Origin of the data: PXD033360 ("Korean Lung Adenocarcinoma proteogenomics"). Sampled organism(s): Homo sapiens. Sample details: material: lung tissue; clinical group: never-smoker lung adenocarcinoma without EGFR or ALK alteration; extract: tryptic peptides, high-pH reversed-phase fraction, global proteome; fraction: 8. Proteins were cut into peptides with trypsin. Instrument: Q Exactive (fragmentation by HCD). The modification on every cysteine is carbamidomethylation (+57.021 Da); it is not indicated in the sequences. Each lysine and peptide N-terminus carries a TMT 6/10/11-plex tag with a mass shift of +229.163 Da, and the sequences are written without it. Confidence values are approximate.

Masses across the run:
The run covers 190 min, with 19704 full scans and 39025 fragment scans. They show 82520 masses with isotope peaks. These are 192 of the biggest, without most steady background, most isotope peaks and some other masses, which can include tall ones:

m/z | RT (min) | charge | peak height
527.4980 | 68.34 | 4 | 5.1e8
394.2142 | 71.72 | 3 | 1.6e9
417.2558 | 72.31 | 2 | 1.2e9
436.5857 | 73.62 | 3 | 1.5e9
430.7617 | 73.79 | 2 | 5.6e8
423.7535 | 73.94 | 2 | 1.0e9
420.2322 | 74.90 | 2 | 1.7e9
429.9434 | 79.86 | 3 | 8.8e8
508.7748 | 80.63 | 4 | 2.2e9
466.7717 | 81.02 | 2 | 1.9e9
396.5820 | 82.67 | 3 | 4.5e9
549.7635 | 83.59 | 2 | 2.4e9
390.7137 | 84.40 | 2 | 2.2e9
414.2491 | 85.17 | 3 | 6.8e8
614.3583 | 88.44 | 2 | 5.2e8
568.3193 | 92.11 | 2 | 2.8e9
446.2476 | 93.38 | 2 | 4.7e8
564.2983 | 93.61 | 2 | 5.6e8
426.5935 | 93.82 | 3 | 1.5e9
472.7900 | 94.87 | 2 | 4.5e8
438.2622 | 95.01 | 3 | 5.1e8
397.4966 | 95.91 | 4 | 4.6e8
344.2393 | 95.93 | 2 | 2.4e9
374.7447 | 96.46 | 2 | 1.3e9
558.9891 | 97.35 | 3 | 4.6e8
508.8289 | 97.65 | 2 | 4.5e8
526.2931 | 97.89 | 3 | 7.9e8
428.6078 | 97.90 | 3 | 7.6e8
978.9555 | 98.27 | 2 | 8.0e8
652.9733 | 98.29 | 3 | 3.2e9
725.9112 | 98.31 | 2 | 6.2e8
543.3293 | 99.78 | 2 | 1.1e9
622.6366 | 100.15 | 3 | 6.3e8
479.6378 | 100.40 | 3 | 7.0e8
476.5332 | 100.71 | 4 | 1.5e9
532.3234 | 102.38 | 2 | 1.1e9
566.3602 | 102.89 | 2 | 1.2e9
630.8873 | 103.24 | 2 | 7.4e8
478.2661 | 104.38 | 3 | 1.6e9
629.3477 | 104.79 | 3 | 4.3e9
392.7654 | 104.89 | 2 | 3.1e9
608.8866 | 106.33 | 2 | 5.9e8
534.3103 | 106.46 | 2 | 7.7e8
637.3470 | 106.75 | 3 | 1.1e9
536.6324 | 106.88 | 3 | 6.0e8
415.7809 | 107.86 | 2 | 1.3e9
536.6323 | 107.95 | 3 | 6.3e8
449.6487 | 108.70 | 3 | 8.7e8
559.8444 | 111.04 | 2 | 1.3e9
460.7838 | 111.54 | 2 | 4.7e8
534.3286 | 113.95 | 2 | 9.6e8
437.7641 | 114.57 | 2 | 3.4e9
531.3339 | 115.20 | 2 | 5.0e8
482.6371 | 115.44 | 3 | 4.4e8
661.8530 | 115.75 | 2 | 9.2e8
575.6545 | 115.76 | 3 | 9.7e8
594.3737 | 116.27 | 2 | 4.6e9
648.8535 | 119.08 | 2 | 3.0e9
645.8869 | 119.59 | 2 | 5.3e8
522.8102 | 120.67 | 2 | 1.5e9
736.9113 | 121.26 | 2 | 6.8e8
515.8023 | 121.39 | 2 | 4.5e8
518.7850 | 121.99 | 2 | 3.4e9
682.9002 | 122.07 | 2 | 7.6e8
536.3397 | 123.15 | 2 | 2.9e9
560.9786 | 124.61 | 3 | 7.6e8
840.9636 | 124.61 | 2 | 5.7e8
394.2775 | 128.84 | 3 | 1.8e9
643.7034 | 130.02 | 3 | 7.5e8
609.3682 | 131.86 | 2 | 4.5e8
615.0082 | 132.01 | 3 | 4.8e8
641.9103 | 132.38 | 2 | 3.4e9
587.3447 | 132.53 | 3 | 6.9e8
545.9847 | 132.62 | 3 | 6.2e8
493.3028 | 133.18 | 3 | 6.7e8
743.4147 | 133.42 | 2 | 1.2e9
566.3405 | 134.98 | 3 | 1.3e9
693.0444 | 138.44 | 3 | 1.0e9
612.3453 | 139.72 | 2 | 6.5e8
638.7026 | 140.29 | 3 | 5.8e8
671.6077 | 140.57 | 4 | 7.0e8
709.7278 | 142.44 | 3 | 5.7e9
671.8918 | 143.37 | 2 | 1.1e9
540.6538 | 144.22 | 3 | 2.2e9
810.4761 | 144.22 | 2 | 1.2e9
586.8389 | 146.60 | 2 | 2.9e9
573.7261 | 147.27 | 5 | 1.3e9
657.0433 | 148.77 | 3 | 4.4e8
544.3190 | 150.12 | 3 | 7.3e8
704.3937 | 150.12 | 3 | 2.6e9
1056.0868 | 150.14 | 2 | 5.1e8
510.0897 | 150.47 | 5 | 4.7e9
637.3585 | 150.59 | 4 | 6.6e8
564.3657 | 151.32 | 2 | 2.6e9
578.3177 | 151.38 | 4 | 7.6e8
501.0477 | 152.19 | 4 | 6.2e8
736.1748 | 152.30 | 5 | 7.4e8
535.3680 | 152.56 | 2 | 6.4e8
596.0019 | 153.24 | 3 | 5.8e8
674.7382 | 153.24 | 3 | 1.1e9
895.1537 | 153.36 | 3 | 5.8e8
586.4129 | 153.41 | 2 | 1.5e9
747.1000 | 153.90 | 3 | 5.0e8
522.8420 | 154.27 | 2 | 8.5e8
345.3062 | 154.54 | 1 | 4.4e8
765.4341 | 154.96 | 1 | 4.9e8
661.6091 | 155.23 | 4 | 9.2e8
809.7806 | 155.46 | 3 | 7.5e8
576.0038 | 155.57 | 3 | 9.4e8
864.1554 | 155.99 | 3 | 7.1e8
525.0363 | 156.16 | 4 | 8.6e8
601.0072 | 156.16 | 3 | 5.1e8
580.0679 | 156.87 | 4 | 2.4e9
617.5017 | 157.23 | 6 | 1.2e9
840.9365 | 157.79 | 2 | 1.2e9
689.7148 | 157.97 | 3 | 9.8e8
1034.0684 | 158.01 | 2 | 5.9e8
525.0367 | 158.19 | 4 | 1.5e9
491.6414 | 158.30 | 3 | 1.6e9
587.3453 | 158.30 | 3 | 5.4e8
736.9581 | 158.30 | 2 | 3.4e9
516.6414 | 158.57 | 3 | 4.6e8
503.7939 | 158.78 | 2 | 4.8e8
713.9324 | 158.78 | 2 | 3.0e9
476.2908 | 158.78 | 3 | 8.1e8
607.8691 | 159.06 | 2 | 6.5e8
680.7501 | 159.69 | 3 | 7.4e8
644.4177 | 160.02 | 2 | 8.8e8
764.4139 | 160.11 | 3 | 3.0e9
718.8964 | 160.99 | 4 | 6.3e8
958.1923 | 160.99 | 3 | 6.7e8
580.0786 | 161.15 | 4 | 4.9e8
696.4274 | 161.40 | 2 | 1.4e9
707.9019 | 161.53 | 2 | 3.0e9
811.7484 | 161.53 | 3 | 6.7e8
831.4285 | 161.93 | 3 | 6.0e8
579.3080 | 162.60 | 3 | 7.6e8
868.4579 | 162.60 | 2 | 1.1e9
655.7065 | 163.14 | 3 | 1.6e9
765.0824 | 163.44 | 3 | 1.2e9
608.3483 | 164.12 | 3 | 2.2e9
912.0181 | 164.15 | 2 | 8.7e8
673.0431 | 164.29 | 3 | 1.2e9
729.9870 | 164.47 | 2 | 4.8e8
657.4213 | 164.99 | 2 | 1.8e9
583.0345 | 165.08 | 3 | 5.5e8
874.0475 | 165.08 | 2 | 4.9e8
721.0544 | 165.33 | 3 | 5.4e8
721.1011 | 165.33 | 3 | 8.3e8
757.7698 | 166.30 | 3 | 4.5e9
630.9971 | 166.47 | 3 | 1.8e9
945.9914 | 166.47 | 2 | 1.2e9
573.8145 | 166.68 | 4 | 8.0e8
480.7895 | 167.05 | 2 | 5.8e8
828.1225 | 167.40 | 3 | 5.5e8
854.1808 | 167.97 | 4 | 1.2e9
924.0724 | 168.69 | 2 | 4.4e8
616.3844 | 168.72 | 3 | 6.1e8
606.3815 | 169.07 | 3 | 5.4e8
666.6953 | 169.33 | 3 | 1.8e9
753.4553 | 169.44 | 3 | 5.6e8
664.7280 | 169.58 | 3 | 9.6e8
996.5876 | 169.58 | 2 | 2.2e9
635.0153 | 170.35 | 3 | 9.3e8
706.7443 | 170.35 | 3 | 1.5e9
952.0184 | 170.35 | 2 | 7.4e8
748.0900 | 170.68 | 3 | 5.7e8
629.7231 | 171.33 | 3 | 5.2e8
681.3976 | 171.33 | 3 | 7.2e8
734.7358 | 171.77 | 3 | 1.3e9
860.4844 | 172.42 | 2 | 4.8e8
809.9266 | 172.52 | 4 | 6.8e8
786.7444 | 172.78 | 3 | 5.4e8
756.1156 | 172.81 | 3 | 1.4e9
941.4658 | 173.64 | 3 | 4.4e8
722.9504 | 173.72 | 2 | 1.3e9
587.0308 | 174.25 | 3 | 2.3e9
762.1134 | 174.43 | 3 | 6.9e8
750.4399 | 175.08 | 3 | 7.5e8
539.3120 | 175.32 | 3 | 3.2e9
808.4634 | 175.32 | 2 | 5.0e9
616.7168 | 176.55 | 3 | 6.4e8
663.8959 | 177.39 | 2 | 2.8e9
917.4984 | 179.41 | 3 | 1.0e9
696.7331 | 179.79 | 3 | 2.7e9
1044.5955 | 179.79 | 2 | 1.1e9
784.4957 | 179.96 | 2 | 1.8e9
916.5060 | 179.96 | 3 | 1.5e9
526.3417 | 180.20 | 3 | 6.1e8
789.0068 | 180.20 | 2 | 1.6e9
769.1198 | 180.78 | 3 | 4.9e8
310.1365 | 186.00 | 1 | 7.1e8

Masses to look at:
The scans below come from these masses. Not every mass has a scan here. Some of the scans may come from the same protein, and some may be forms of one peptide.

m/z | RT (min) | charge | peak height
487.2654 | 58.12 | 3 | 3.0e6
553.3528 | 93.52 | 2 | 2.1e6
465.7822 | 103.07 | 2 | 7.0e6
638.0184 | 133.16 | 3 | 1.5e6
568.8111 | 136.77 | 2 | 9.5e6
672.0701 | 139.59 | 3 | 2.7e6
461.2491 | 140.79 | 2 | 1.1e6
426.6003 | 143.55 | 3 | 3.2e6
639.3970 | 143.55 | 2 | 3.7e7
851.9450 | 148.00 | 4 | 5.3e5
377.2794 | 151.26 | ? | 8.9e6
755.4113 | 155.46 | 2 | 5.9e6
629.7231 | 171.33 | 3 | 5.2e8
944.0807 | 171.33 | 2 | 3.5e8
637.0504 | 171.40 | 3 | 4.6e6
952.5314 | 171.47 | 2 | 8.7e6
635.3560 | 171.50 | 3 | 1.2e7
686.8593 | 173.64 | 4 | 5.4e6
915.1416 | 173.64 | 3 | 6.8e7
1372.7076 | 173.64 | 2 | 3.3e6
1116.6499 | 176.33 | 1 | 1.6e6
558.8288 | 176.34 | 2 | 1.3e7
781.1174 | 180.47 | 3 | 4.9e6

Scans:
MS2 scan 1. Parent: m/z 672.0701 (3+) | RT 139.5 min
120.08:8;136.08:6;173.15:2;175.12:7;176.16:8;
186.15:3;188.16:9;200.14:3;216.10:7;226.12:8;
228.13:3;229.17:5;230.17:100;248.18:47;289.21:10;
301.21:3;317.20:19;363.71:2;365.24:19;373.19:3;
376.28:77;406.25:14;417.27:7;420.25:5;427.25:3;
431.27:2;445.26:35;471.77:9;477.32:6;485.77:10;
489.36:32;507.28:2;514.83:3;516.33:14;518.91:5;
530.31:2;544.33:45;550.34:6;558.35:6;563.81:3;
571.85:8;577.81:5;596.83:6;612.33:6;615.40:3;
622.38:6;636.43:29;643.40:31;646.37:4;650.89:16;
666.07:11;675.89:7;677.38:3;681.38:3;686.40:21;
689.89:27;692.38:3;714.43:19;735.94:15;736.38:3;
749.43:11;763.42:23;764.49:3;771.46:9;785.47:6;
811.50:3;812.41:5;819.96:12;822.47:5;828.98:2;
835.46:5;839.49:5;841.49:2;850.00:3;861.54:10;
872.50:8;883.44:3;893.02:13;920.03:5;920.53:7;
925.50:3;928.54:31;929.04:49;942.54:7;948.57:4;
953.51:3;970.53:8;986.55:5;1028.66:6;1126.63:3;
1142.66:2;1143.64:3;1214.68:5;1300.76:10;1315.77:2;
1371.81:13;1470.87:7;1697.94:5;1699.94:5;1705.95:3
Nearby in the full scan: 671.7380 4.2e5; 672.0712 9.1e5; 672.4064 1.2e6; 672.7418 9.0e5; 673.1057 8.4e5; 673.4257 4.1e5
Assignments: nothing assigned
Candidate: unassigned

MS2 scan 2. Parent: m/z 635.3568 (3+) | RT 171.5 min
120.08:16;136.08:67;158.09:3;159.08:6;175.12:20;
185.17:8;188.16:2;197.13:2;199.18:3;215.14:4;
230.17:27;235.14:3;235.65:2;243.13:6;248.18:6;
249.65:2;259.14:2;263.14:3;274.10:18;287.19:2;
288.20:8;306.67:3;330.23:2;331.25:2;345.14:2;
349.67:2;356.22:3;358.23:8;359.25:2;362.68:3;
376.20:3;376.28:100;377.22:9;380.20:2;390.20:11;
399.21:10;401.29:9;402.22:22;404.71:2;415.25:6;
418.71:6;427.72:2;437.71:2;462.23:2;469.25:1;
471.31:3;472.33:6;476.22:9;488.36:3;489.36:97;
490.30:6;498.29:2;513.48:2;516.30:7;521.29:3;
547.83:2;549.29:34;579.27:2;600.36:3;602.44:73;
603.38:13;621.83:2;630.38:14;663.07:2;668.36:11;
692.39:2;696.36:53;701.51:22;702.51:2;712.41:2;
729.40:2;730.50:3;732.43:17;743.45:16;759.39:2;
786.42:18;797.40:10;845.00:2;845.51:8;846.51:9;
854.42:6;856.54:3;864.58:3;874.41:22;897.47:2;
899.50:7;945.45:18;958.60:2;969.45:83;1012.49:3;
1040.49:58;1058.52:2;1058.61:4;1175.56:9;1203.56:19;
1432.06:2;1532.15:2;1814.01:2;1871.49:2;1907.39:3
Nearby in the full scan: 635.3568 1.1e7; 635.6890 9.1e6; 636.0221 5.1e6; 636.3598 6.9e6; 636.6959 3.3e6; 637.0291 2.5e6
Assignments: 376.28 y1+ +K | 489.36 y2+ +L | 602.44 y3+ +I | 701.51 y4+ +V | 864.58 y5+ +Y | 287.19 b1+ +G | 402.22 b2+ +D | 549.29 b3+ +F | 696.36 b4+ +F | 797.40 b5+ +T | 854.42 b6+ +G | 969.45 b7+ +D | 1040.49 b8+ +A | 1203.56 b9+ +Y | 359.25 y1-NH3+ | 521.29 a3+ | 668.36 a4+ | 1012.49 a8+ | 1175.56 a9+ | 159.08 internal TG | 235.14 internal YV-CO | 263.14 internal YV | 274.10 internal TGD | 345.14 internal TGDA | 120.08 F immonium | 136.08 Y immonium | 230.17 intact tag
Candidate: GDFFTGDAYVILK
Est. probability: 0.99

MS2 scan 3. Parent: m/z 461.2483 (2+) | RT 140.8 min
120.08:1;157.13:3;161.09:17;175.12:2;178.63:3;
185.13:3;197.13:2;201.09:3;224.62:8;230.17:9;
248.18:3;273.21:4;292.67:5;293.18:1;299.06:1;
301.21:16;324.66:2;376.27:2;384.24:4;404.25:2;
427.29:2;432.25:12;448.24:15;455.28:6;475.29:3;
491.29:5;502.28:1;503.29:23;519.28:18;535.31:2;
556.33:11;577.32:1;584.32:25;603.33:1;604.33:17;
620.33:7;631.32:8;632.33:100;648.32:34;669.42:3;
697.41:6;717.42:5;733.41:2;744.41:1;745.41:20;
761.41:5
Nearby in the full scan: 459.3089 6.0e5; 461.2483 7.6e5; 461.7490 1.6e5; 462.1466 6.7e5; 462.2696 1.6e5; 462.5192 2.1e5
Assignments: 161.09 y2+ +AA | 301.21 b1+ +A | 448.24 b2+ +M[+15.9949] | 519.28 b3+ +A | 648.32 b4+ +E | 761.41 b5+ +L | 384.24 b2-CH4SO+ | 455.28 b3-CH4SO+ | 584.32 b4-CH4SO+ | 697.41 b5-CH4SO+ | 273.21 a1+ | 491.29 a3+ | 620.33 a4+ | 733.41 a5+ | 230.17 intact tag
Candidate: AM[+15.9949]AELAA
Est. probability: 0.98

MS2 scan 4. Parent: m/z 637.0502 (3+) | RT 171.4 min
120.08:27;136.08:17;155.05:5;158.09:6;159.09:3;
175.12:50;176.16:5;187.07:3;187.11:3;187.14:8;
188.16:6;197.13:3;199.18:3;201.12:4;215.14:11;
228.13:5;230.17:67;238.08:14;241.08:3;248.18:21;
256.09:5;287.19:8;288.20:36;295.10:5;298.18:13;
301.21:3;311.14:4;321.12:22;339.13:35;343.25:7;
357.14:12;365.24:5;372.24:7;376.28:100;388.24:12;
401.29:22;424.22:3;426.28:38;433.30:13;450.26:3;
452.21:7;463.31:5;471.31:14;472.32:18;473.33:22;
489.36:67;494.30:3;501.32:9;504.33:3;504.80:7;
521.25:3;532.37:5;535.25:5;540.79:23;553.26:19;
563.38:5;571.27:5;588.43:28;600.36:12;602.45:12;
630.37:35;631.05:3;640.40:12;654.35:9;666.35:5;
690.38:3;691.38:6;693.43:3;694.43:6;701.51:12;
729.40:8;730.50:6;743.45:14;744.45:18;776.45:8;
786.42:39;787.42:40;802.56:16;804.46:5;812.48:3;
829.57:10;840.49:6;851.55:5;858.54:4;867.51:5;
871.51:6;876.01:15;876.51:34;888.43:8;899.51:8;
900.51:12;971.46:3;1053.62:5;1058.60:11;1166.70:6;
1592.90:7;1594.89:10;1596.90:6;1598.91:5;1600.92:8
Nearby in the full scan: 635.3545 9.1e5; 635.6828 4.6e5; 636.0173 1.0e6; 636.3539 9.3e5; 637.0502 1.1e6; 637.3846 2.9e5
Assignments: nothing assigned
Candidate: unknown

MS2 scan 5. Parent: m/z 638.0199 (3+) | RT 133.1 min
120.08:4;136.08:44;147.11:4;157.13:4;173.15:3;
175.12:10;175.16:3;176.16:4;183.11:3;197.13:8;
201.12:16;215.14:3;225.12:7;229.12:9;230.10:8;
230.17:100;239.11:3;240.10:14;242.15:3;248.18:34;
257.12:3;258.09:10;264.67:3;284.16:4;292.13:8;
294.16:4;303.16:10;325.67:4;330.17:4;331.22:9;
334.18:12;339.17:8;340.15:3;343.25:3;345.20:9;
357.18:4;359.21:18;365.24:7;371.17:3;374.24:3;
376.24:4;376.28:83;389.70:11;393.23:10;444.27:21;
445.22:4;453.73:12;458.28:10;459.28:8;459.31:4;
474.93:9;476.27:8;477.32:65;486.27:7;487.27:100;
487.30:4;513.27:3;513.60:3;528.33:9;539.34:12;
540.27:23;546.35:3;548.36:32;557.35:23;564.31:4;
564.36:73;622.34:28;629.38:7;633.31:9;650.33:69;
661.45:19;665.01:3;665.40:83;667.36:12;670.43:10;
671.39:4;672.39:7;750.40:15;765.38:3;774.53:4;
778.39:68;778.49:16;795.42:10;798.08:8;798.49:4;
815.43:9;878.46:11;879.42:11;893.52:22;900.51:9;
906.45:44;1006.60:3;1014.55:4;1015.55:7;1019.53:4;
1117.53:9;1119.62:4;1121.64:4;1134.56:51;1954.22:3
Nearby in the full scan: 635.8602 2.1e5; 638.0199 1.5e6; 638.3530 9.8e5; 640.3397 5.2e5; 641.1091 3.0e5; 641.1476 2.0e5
Assignments: 376.28 y1+ +K | 477.32 y2+ +T | 564.36 y3+ +S | 665.40 y4+ +T | 778.49 y5+ +I | 893.52 y6+ +D | 1006.60 y7+ +L | 359.21 b1+ +E | 487.27 b2+ +Q | 650.33 b3+ +Y | 778.39 b4+ +Q | 906.45 b5+ +Q | 1019.53 b6+ +L | 1134.56 b7+ +D | 459.31 y2-H2O+ | 546.35 y3-H2O+ | 633.31 b3-NH3+ | 1117.53 b7-NH3+ | 331.22 a1+ | 459.28 a2+ | 622.34 a3+ | 750.40 a4+ | 878.46 a5+ | 197.13 internal IT-H2O | 201.12 internal LD-CO | 215.14 internal IT | 229.12 internal LD | 242.15 internal QL | 257.12 internal QQ | 292.13 internal QY | 330.17 internal DIT | 357.18 internal QLD | 136.08 Y immonium | 230.17 intact tag
Candidate: EQYQQLDITSTK
Est. probability: 0.99
Probable second peptide in the scan: YM[+15.9949]PQNPCIIATK, charge 3, m/z 637.35; its peaks: 540.27 b2+ | 548.36 y3+ | 661.45 y4+ | 765.38 b4+ | 774.53 y5+ | 879.42 b5+

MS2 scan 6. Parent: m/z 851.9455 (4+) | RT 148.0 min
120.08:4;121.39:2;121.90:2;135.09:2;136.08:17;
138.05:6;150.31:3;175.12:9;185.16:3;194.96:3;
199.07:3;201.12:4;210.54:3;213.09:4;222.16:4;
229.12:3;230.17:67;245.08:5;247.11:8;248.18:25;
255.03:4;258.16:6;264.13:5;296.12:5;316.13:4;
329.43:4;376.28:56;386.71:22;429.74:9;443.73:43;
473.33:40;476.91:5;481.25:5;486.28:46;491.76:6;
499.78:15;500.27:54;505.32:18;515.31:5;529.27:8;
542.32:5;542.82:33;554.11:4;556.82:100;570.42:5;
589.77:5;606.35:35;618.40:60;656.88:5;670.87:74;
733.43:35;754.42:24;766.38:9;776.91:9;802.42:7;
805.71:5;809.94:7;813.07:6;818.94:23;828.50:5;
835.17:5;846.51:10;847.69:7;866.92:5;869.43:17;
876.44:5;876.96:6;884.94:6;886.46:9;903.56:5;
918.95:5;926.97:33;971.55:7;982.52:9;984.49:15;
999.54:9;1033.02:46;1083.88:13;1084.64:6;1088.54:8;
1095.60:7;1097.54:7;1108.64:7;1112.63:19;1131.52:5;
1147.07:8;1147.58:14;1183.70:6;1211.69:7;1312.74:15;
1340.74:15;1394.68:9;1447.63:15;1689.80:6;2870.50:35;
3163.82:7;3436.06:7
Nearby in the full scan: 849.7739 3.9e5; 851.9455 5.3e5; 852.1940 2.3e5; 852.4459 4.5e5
Assignments: 376.28 y1+ +K | 505.32 y2+ +E | 618.40 y3+ +L | 733.43 y4+ +D | 846.51 y5+ +I | 1108.64 y7+ +YV | 754.42 y10++ +QRD | 818.94 y11++ +E | 876.44 y12++ +D | 926.97 y13++ +T | 984.49 y14++ +D | 1033.02 y15++ +P | 1097.54 y16++ +E | 1147.07 y17++ +V | 515.31 b2+ +ER | 258.16 b2++ | 386.71 b4++ +QE | 886.46 b5+ +N | 443.73 b5++ | 999.54 b6+ +I | 500.27 b6++ | 1112.63 b7+ +L | 556.82 b7++ | 1211.69 b8+ +V | 606.35 b8++ | 1340.74 b9+ +E | 670.87 b9++ | 776.91 b11++ +PD | 884.94 b13++ +TD | 766.38 b17+++ | 828.50 y5-H2O+ | 809.94 y11-H2O++ | 1088.54 y16-H2O++ | 869.43 b5-NH3+ | 982.52 b6-NH3+ | 491.76 b6-NH3++ | 1095.60 b7-NH3+ | 971.55 a6+ | 1084.64 a7+ | 1183.70 a8+ | 1312.74 a9+ | 847.69 precursor-NH3++++ | 201.12 internal VE-CO | 213.09 internal PD | 229.12 internal VE | 245.08 internal DE | 136.08 Y immonium | 230.17 intact tag | 1147.58 y17++ isotope
Candidate: ERQENILVEPDTDEQRDYVIDLEK
Est. probability: 0.99

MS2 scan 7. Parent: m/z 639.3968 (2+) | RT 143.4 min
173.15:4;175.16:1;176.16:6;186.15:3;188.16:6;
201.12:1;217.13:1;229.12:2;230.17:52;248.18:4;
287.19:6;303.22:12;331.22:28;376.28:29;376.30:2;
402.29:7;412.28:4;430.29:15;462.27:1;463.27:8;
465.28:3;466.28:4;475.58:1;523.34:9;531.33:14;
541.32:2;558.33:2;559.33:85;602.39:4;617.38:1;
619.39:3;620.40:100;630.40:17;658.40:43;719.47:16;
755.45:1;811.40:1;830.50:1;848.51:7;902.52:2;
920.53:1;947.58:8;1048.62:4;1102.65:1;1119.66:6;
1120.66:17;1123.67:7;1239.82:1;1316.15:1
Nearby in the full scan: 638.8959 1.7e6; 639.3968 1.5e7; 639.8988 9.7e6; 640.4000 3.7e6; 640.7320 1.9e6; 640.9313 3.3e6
Assignments: 376.28 y1+ +K | 523.34 y2+ +F | 620.40 y3+ +P | 719.47 y4+ +V | 848.51 y5+ +E | 947.58 y6+ +V | 331.22 b1+ +T | 430.29 b2+ +V | 559.33 b3+ +E | 658.40 b4+ +V | 755.45 b5+ +P | 902.52 b6+ +F | 602.39 y3-H2O+ | 830.50 y5-H2O+ | 465.28 y6-H2O++ | 412.28 b2-H2O+ | 541.32 b3-H2O+ | 303.22 a1+ | 402.29 a2+ | 531.33 a3+ | 630.40 a4+ | 201.12 internal VE-CO | 229.12 internal VE | 230.17 intact tag
Candidate: TVEVPFK
Est. probability: 0.99

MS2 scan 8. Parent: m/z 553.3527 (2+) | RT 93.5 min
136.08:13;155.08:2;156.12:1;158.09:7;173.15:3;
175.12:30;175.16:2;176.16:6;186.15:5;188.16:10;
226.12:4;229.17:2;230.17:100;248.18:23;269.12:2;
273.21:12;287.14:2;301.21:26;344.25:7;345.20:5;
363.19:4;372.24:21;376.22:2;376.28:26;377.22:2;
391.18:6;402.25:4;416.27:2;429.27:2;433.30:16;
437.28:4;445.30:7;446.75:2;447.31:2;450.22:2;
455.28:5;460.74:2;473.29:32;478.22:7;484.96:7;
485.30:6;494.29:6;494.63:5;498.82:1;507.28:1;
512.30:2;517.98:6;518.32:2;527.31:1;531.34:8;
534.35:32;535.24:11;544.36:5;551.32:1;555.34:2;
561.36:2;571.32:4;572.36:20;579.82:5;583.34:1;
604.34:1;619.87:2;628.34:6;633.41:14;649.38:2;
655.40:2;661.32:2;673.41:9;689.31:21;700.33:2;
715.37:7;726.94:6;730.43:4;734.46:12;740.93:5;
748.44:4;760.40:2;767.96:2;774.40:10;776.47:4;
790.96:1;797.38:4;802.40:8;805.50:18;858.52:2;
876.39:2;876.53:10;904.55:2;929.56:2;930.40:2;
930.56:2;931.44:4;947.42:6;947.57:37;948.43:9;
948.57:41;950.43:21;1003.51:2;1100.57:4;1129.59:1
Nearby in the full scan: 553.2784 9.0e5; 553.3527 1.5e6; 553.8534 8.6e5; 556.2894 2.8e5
Assignments: 376.28 y1+ +K | 433.30 y2+ +G | 534.35 y3+ +T | 633.41 y4+ +V | 734.46 y5+ +T | 805.50 y6+ +A | 301.21 b1+ +A | 372.24 b2+ +A | 473.29 b3+ +T | 572.36 b4+ +V | 673.41 b5+ +T | 730.43 b6+ +G | 416.27 y2-NH3+ | 455.28 b3-H2O+ | 655.40 b5-H2O+ | 273.21 a1+ | 344.25 a2+ | 445.30 a3+ | 230.17 intact tag
Candidate: AATVTGK
Est. probability: 0.99

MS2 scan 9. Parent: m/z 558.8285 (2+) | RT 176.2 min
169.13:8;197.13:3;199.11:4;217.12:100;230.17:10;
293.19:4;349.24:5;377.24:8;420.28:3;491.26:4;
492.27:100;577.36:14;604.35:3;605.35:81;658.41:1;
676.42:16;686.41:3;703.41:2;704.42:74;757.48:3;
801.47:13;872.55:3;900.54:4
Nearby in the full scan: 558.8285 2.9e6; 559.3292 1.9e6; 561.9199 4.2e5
Assignments: 217.12 y2+ +PT | 377.24 b1+ +F | 492.27 b2+ +D | 605.35 b3+ +L | 704.42 b4+ +V | 801.47 b5+ +P | 900.54 b6+ +V | 199.11 y2-H2O+ | 686.41 b4-H2O+ | 349.24 a1+ | 577.36 a3+ | 676.42 a4+ | 872.55 a6+ | 169.13 internal VP-CO | 197.13 internal VP | 230.17 intact tag
Candidate: FDLVPVPT
Est. probability: 0.99

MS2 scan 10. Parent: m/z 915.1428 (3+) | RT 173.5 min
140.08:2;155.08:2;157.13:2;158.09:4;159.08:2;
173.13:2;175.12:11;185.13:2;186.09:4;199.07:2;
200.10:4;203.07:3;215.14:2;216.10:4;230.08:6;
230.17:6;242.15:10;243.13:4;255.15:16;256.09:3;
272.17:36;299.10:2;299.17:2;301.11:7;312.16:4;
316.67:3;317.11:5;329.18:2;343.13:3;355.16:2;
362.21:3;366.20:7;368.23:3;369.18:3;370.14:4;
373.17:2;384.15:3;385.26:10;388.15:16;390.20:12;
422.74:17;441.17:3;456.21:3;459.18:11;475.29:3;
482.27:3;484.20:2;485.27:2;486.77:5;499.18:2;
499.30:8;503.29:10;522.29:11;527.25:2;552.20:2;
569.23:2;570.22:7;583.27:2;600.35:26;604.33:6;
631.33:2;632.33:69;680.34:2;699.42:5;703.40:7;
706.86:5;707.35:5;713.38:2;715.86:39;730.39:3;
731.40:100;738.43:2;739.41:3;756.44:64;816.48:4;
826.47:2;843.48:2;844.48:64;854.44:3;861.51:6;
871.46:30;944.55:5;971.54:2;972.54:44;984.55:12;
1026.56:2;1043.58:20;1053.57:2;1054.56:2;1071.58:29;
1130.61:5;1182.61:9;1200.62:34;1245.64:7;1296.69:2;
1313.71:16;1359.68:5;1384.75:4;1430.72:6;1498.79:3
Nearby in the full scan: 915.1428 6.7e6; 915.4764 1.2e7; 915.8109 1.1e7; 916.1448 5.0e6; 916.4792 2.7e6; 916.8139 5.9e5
Assignments: 175.12 y1+ +R | 272.17 y2+ +P | 385.26 y3+ +L | 499.30 y4+ +N | 600.35 y5+ +T | 699.42 y6+ +V | 756.44 y7+ +G | 871.46 y8+ +D | 984.55 y9+ +L | 1071.58 y10+ +S | 1200.62 y11+ +E | 1313.71 y12+ +I | 1384.75 y13+ +A | 1498.79 y14+ +N | 390.20 b1+ +C | 503.29 b2+ +L | 632.33 b3+ +E | 731.40 b4+ +V | 844.48 b5+ +L | 972.54 b6+ +Q | 1043.58 b7+ +A | 1130.61 b8+ +S | 1245.64 b9+ +D | 1359.68 b10+ +N | 1430.72 b11+ +A | 158.09 y1-NH3+ | 255.15 y2-NH3+ | 368.23 y3-NH3+ | 482.27 y4-NH3+ | 738.43 y7-H2O+ | 739.41 y7-NH3+ | 854.44 y8-NH3+ | 1053.57 y10-H2O+ | 1054.56 y10-NH3+ | 1182.61 y11-H2O+ | 485.27 b2-H2O+ | 713.38 b4-H2O+ | 826.47 b5-H2O+ | 1026.56 b7-NH3+ | 362.21 a1+ | 475.29 a2+ | 604.33 a3+ | 703.40 a4+ | 816.48 a5+ | 944.55 a6+ | 157.13 internal AI-CO | 159.08 internal AS | 185.13 internal AI | 186.09 internal NA | 200.10 internal QA | 203.07 internal SD | 215.14 internal LE-CO | 216.10 internal TN | 230.08 internal DN | 242.15 internal LQ | 243.13 internal LE | 299.10 internal SDN-H2O | 299.17 internal NAI | 301.11 internal DNA | 317.11 internal SDN | 329.18 internal TNL | 373.17 internal SLDG | 388.15 internal ASDN | 230.17 intact tag
Candidate: CLEVLQASDNAIESLDGVTNLPR
Est. probability: 0.99

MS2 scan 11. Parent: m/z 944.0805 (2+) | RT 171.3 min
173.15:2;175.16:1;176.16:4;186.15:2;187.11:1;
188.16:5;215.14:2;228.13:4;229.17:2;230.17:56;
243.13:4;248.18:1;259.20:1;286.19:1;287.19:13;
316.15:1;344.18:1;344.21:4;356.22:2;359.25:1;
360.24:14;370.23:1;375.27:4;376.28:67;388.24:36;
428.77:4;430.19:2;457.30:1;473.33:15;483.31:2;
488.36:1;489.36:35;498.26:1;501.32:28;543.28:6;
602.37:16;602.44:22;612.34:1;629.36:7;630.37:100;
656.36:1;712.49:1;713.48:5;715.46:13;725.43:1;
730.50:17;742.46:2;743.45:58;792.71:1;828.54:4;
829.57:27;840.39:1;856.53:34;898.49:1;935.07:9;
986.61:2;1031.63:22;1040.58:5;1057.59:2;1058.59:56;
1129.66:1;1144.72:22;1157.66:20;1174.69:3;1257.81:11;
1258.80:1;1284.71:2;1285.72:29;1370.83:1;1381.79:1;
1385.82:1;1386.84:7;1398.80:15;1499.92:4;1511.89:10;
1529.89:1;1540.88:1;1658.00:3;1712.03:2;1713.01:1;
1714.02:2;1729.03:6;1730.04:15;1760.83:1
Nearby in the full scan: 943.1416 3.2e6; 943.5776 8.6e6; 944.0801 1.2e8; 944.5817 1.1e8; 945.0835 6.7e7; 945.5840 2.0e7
Assignments: 376.28 y1+ +K | 489.36 y2+ +I | 602.44 y3+ +L | 730.50 y4+ +Q | 829.57 y5+ +V | 1031.63 y7+ +SD | 1144.72 y8+ +L | 1257.81 y9+ +I | 1386.84 y10+ +E | 1499.92 y11+ +I | 287.19 b1+ +G | 388.24 b2+ +T | 501.32 b3+ +I | 630.37 b4+ +E | 743.45 b5+ +I | 856.53 b6+ +L | 1058.59 b8+ +SD | 1157.66 b9+ +V | 1285.72 b10+ +Q | 1398.80 b11+ +L | 1511.89 b12+ +I | 359.25 y1-NH3+ | 712.49 y4-H2O+ | 713.48 y4-NH3+ | 370.23 b2-H2O+ | 483.31 b3-H2O+ | 725.43 b5-H2O+ | 1040.58 b8-H2O+ | 1381.79 b11-NH3+ | 259.20 a1+ | 360.24 a2+ | 473.33 a3+ | 602.37 a4+ | 715.46 a5+ | 828.54 a6+ | 1129.66 a9+ | 935.07 precursor-H2O++ | 215.14 internal TI | 228.13 internal VQ | 243.13 internal IE | 316.15 internal LSD | 344.18 internal TIE | 356.22 internal IEI | 430.19 internal SDVQ | 230.17 intact tag
Candidate: GTIEILSDVQLIK
Est. probability: 0.99

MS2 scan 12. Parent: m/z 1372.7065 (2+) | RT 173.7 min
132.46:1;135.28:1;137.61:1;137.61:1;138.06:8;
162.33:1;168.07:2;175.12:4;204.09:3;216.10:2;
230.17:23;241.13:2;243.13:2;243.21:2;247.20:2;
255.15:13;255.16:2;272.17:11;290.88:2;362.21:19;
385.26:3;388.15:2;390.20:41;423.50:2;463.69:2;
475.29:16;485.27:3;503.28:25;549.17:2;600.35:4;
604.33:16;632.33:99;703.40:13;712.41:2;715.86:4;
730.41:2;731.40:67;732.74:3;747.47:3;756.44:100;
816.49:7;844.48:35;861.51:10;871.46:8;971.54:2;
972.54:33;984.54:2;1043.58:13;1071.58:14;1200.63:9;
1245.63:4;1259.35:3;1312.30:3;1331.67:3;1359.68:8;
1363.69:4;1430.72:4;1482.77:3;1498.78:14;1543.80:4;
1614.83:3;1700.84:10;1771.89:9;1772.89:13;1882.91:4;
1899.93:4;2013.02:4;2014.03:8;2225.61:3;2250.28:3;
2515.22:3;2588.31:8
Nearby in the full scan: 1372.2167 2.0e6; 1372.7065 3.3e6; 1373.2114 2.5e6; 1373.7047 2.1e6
Assignments: 175.12 y1+ +R | 272.17 y2+ +P | 385.26 y3+ +L | 600.35 y5+ +TN | 756.44 y7+ +GV | 871.46 y8+ +D | 984.54 y9+ +L | 1071.58 y10+ +S | 1200.63 y11+ +E | 1498.78 y14+ +NAI | 1700.84 y16+ +SD | 1771.89 y17+ +A | 1899.93 y18+ +Q | 2013.02 y19+ +L | 390.20 b1+ +C | 503.28 b2+ +L | 632.33 b3+ +E | 731.40 b4+ +V | 844.48 b5+ +L | 972.54 b6+ +Q | 1043.58 b7+ +A | 1245.63 b9+ +SD | 1359.68 b10+ +N | 1430.72 b11+ +A | 1543.80 b12+ +I | 255.15 y2-NH3+ | 1882.91 y18-NH3+ | 485.27 b2-H2O+ | 362.21 a1+ | 475.29 a2+ | 604.33 a3+ | 703.40 a4+ | 816.49 a5+ | 1331.67 a10+ | 1363.69 precursor-NH3++ | 216.10 internal TN | 243.13 internal LE | 388.15 internal ASDN | 230.17 intact tag | 1772.89 y17+ isotope | 2014.03 y19+ isotope
Candidate: CLEVLQASDNAIESLDGVTNLPR with an M+1 precursor
Est. probability: 0.99

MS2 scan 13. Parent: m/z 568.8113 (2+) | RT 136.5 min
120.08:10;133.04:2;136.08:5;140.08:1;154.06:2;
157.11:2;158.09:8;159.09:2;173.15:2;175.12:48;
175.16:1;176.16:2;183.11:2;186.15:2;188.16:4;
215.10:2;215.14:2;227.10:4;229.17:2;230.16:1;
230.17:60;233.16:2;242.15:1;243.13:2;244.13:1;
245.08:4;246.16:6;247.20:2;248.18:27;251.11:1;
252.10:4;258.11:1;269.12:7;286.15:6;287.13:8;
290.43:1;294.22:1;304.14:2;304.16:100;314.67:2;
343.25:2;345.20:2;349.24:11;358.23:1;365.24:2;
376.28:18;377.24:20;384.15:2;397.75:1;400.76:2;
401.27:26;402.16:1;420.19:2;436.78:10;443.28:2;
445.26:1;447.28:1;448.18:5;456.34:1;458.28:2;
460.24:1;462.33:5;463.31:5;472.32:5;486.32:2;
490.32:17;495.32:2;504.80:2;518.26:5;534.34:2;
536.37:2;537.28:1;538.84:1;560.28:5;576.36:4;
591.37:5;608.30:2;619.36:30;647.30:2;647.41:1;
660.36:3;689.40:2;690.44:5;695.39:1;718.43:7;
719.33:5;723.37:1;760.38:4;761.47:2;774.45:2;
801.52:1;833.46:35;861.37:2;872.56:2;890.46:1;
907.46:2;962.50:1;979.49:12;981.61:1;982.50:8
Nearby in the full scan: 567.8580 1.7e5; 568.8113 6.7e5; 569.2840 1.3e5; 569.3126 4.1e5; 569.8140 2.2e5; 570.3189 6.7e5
Assignments: 175.12 y1+ +R | 304.16 y2+ +E | 518.26 y4+ +VD | 647.30 y5+ +E | 760.38 y6+ +L | 377.24 b1+ +F | 490.32 b2+ +L | 619.36 b3+ +E | 718.43 b4+ +V | 833.46 b5+ +D | 962.50 b6+ +E | 157.11 y1-H2O+ | 158.09 y1-NH3+ | 286.15 y2-H2O+ | 287.13 y2-NH3+ | 402.16 y3-NH3+ | 349.24 a1+ | 462.33 a2+ | 591.37 a3+ | 690.44 a4+ | 215.10 internal VD | 215.14 internal LE-CO | 243.13 internal LE | 245.08 internal DE | 120.08 F immonium | 230.17 intact tag
Candidate: FLEVDER
Est. probability: 0.99

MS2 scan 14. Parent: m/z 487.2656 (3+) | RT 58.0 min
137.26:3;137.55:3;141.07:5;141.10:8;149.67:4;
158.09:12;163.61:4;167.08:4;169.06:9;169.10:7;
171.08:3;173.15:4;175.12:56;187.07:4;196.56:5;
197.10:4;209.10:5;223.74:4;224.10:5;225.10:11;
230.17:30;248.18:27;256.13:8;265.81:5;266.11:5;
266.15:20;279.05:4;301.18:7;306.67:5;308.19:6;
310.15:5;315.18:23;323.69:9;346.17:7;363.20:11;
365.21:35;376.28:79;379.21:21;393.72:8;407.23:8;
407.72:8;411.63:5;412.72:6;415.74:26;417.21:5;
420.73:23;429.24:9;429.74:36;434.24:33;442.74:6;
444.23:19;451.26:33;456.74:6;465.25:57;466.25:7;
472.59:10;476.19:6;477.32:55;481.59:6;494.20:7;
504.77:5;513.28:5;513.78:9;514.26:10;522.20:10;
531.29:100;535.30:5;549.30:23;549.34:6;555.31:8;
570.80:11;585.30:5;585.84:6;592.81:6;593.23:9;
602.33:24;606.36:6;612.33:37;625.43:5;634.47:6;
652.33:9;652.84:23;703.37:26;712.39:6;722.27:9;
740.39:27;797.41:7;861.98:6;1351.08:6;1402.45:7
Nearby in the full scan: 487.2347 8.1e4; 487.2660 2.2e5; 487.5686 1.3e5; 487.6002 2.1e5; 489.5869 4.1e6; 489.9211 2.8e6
Assignments: 175.12 y1+ +R | 363.20 y3+ +ST | 434.24 y4+ +A | 531.29 y5+ +P | 266.15 y5++ | 602.33 y6+ +A | 703.37 y7+ +T | 315.18 b4++ | 379.21 b5++ +Q | 429.74 b6++ +T | 465.25 b7++ +A | 513.78 b8++ +P | 549.30 b9++ +A | 592.81 b10++ +S | 158.09 y1-NH3+ | 346.17 y3-NH3+ | 417.21 y4-NH3+ | 513.28 y5-H2O+ | 514.26 y5-NH3+ | 585.30 y6-NH3+ | 555.31 b3-NH3+ | 612.33 b4-NH3+ | 306.67 b4-NH3++ | 740.39 b5-NH3+ | 420.73 b6-H2O++ | 456.74 b7-NH3++ | 504.77 b8-H2O++ | 481.59 precursor-NH3+++ | 141.10 internal AP-CO | 169.06 internal EG-H2O | 169.10 internal AP | 187.07 internal EG | 256.13 internal PAS | 230.17 intact tag
Candidate: REGGQTAPASTR
Est. probability: 0.99

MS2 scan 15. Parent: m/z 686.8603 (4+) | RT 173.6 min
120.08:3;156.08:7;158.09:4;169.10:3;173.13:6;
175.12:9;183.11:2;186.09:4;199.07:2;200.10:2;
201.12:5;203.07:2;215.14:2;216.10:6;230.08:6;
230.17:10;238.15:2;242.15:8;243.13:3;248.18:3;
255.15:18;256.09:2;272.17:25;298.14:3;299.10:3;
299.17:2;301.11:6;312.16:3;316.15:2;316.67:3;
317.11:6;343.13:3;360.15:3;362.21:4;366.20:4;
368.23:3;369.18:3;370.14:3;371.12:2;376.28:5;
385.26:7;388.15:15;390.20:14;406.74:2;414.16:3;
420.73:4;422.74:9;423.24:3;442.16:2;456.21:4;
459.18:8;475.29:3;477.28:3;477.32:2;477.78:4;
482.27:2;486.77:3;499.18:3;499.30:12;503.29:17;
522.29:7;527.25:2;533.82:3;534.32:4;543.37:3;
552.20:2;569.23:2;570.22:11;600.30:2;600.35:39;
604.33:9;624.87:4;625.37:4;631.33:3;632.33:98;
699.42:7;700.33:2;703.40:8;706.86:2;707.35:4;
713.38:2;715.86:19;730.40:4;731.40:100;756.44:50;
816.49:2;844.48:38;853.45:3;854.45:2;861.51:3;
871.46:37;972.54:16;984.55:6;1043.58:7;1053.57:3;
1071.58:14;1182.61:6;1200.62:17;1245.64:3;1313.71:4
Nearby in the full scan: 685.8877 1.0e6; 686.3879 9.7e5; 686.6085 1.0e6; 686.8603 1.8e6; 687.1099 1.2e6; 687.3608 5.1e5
Assignments: 175.12 y1+ +R | 272.17 y2+ +P | 385.26 y3+ +L | 499.30 y4+ +N | 600.35 y5+ +T | 699.42 y6+ +V | 756.44 y7+ +G | 871.46 y8+ +D | 984.55 y9+ +L | 1071.58 y10+ +S | 1200.62 y11+ +E | 1313.71 y12+ +I | 390.20 b1+ +C | 503.29 b2+ +L | 632.33 b3+ +E | 731.40 b4+ +V | 844.48 b5+ +L | 972.54 b6+ +Q | 1043.58 b7+ +A | 1245.64 b9+ +SD | 158.09 y1-NH3+ | 255.15 y2-NH3+ | 368.23 y3-NH3+ | 482.27 y4-NH3+ | 853.45 y8-H2O+ | 854.45 y8-NH3+ | 1053.57 y10-H2O+ | 1182.61 y11-H2O+ | 713.38 b4-H2O+ | 362.21 a1+ | 475.29 a2+ | 604.33 a3+ | 703.40 a4+ | 816.49 a5+ | 173.13 internal SL-CO | 183.11 internal SL-H2O | 186.09 internal NA | 200.10 internal QA | 201.12 internal SL | 203.07 internal SD | 215.14 internal LE-CO | 216.10 internal TN | 230.08 internal DN | 242.15 internal LQ | 243.13 internal LE | 298.14 internal SLD-H2O | 299.10 internal SDN-H2O | 299.17 internal NAI | 301.11 internal DNA | 316.15 internal SLD | 317.11 internal SDN | 388.15 internal ASDN | 230.17 intact tag
Candidate: CLEVLQASDNAIESLDGVTNLPR with an M+1 precursor
Est. probability: 0.99

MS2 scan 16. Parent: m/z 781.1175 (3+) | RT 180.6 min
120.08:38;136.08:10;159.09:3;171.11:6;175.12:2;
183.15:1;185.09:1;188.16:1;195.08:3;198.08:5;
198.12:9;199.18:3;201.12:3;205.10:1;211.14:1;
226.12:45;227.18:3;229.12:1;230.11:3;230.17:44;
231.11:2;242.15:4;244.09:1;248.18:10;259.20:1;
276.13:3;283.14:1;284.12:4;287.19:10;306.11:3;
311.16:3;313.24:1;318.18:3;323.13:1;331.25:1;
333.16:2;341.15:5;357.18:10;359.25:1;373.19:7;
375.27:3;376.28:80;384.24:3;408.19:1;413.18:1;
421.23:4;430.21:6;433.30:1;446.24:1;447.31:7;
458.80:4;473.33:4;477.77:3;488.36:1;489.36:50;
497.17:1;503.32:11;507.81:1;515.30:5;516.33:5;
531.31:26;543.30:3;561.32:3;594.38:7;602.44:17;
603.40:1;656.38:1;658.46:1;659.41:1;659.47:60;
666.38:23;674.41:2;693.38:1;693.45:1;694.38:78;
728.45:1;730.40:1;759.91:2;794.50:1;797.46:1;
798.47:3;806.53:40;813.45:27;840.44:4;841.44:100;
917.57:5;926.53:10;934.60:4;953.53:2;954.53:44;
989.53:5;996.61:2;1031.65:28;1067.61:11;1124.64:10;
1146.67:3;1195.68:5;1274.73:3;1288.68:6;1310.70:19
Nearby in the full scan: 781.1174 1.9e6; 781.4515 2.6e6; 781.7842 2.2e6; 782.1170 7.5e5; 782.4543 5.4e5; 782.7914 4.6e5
Assignments: 376.28 y1+ +K | 489.36 y2+ +I | 602.44 y3+ +L | 659.47 y4+ +G | 806.53 y5+ +F | 934.60 y6+ +Q | 1031.65 y7+ +P | 516.33 y7++ | 1146.67 y8+ +D | 1274.73 y10+ +GA | 287.19 b1+ +G | 384.24 b2+ +P | 531.31 b3+ +F | 694.38 b4+ +Y | 841.44 b5+ +F | 954.53 b6+ +I | 1067.61 b7+ +L | 1124.64 b8+ +G | 1195.68 b9+ +A | 1310.70 b10+ +D | 359.25 y1-NH3+ | 917.57 y6-NH3+ | 507.81 y7-NH3++ | 259.20 a1+ | 503.32 a3+ | 666.38 a4+ | 813.45 a5+ | 926.53 a6+ | 171.11 internal LG | 198.12 internal PQ-CO | 199.18 internal IL-CO | 205.10 internal FG | 226.12 internal PQ | 227.18 internal IL | 242.15 internal LGA | 244.09 internal GAD | 276.13 internal QF | 284.12 internal ADP | 318.18 internal FGL | 333.16 internal QFG | 341.15 internal DPQ | 357.18 internal LGAD | 373.19 internal PQF | 408.19 internal PFY | 430.21 internal PQFG | 446.24 internal QFGL | 543.30 internal PQFGL | 656.38 internal PQFGLI | 120.08 F immonium | 136.08 Y immonium | 230.17 intact tag
Candidate: GPFYFILGADPQFGLIK
Est. probability: 0.99

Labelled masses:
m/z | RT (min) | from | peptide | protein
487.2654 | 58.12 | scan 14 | REGGQTAPASTR | GSN
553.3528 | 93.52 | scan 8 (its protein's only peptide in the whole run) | AATVTGK | TFRC (rests on one peptide)
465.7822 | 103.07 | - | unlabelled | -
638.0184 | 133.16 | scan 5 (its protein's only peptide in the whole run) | EQYQQLDITSTK | CCDC88A (rests on one peptide)
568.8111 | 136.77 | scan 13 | FLEVDER | RABGGTA
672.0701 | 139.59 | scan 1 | unlabelled | -
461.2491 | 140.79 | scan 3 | AM[+15.9949]AELAA | GSN
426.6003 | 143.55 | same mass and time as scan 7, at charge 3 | TVEVPFK | GMPR2
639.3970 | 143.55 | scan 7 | TVEVPFK | GMPR2
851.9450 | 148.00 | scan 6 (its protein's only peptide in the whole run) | ERQENILVEPDTDEQRDYVIDLEK | GINS4 (rests on one peptide)
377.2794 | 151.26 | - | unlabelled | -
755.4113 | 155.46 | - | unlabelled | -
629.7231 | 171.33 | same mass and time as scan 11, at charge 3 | GTIEILSDVQLIK | RPLP0 (or a close relative)
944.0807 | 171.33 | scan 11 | GTIEILSDVQLIK | RPLP0 (or a close relative)
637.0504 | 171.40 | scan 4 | unlabelled | -
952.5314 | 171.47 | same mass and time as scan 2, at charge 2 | GDFFTGDAYVILK | GSN
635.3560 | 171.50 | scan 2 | GDFFTGDAYVILK | GSN
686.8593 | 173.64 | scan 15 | CLEVLQASDNAIESLDGVTNLPR with an M+1 precursor | RABGGTA
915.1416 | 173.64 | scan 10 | CLEVLQASDNAIESLDGVTNLPR | RABGGTA
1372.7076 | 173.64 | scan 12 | CLEVLQASDNAIESLDGVTNLPR with an M+1 precursor | RABGGTA
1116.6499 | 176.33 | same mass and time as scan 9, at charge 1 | FDLVPVPT | GSN
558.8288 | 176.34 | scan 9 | FDLVPVPT | GSN
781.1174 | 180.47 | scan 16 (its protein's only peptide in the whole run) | GPFYFILGADPQFGLIK | CPPED1 (rests on one peptide)

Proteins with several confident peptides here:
- Scans 2, 3, 9 and 14: 4 peptides of Gelsolin (GSN, P06396). These scans cover residues 76-83, 87-99, 553-564 and 776-782 of its 782 residues.
- Scans 10, 12, 13 and 15: 2 peptides of Geranylgeranyl transferase type-2 subunit alpha (RABGGTA, Q92696). These scans cover residues 135-141 and 487-509 of its 567 residues.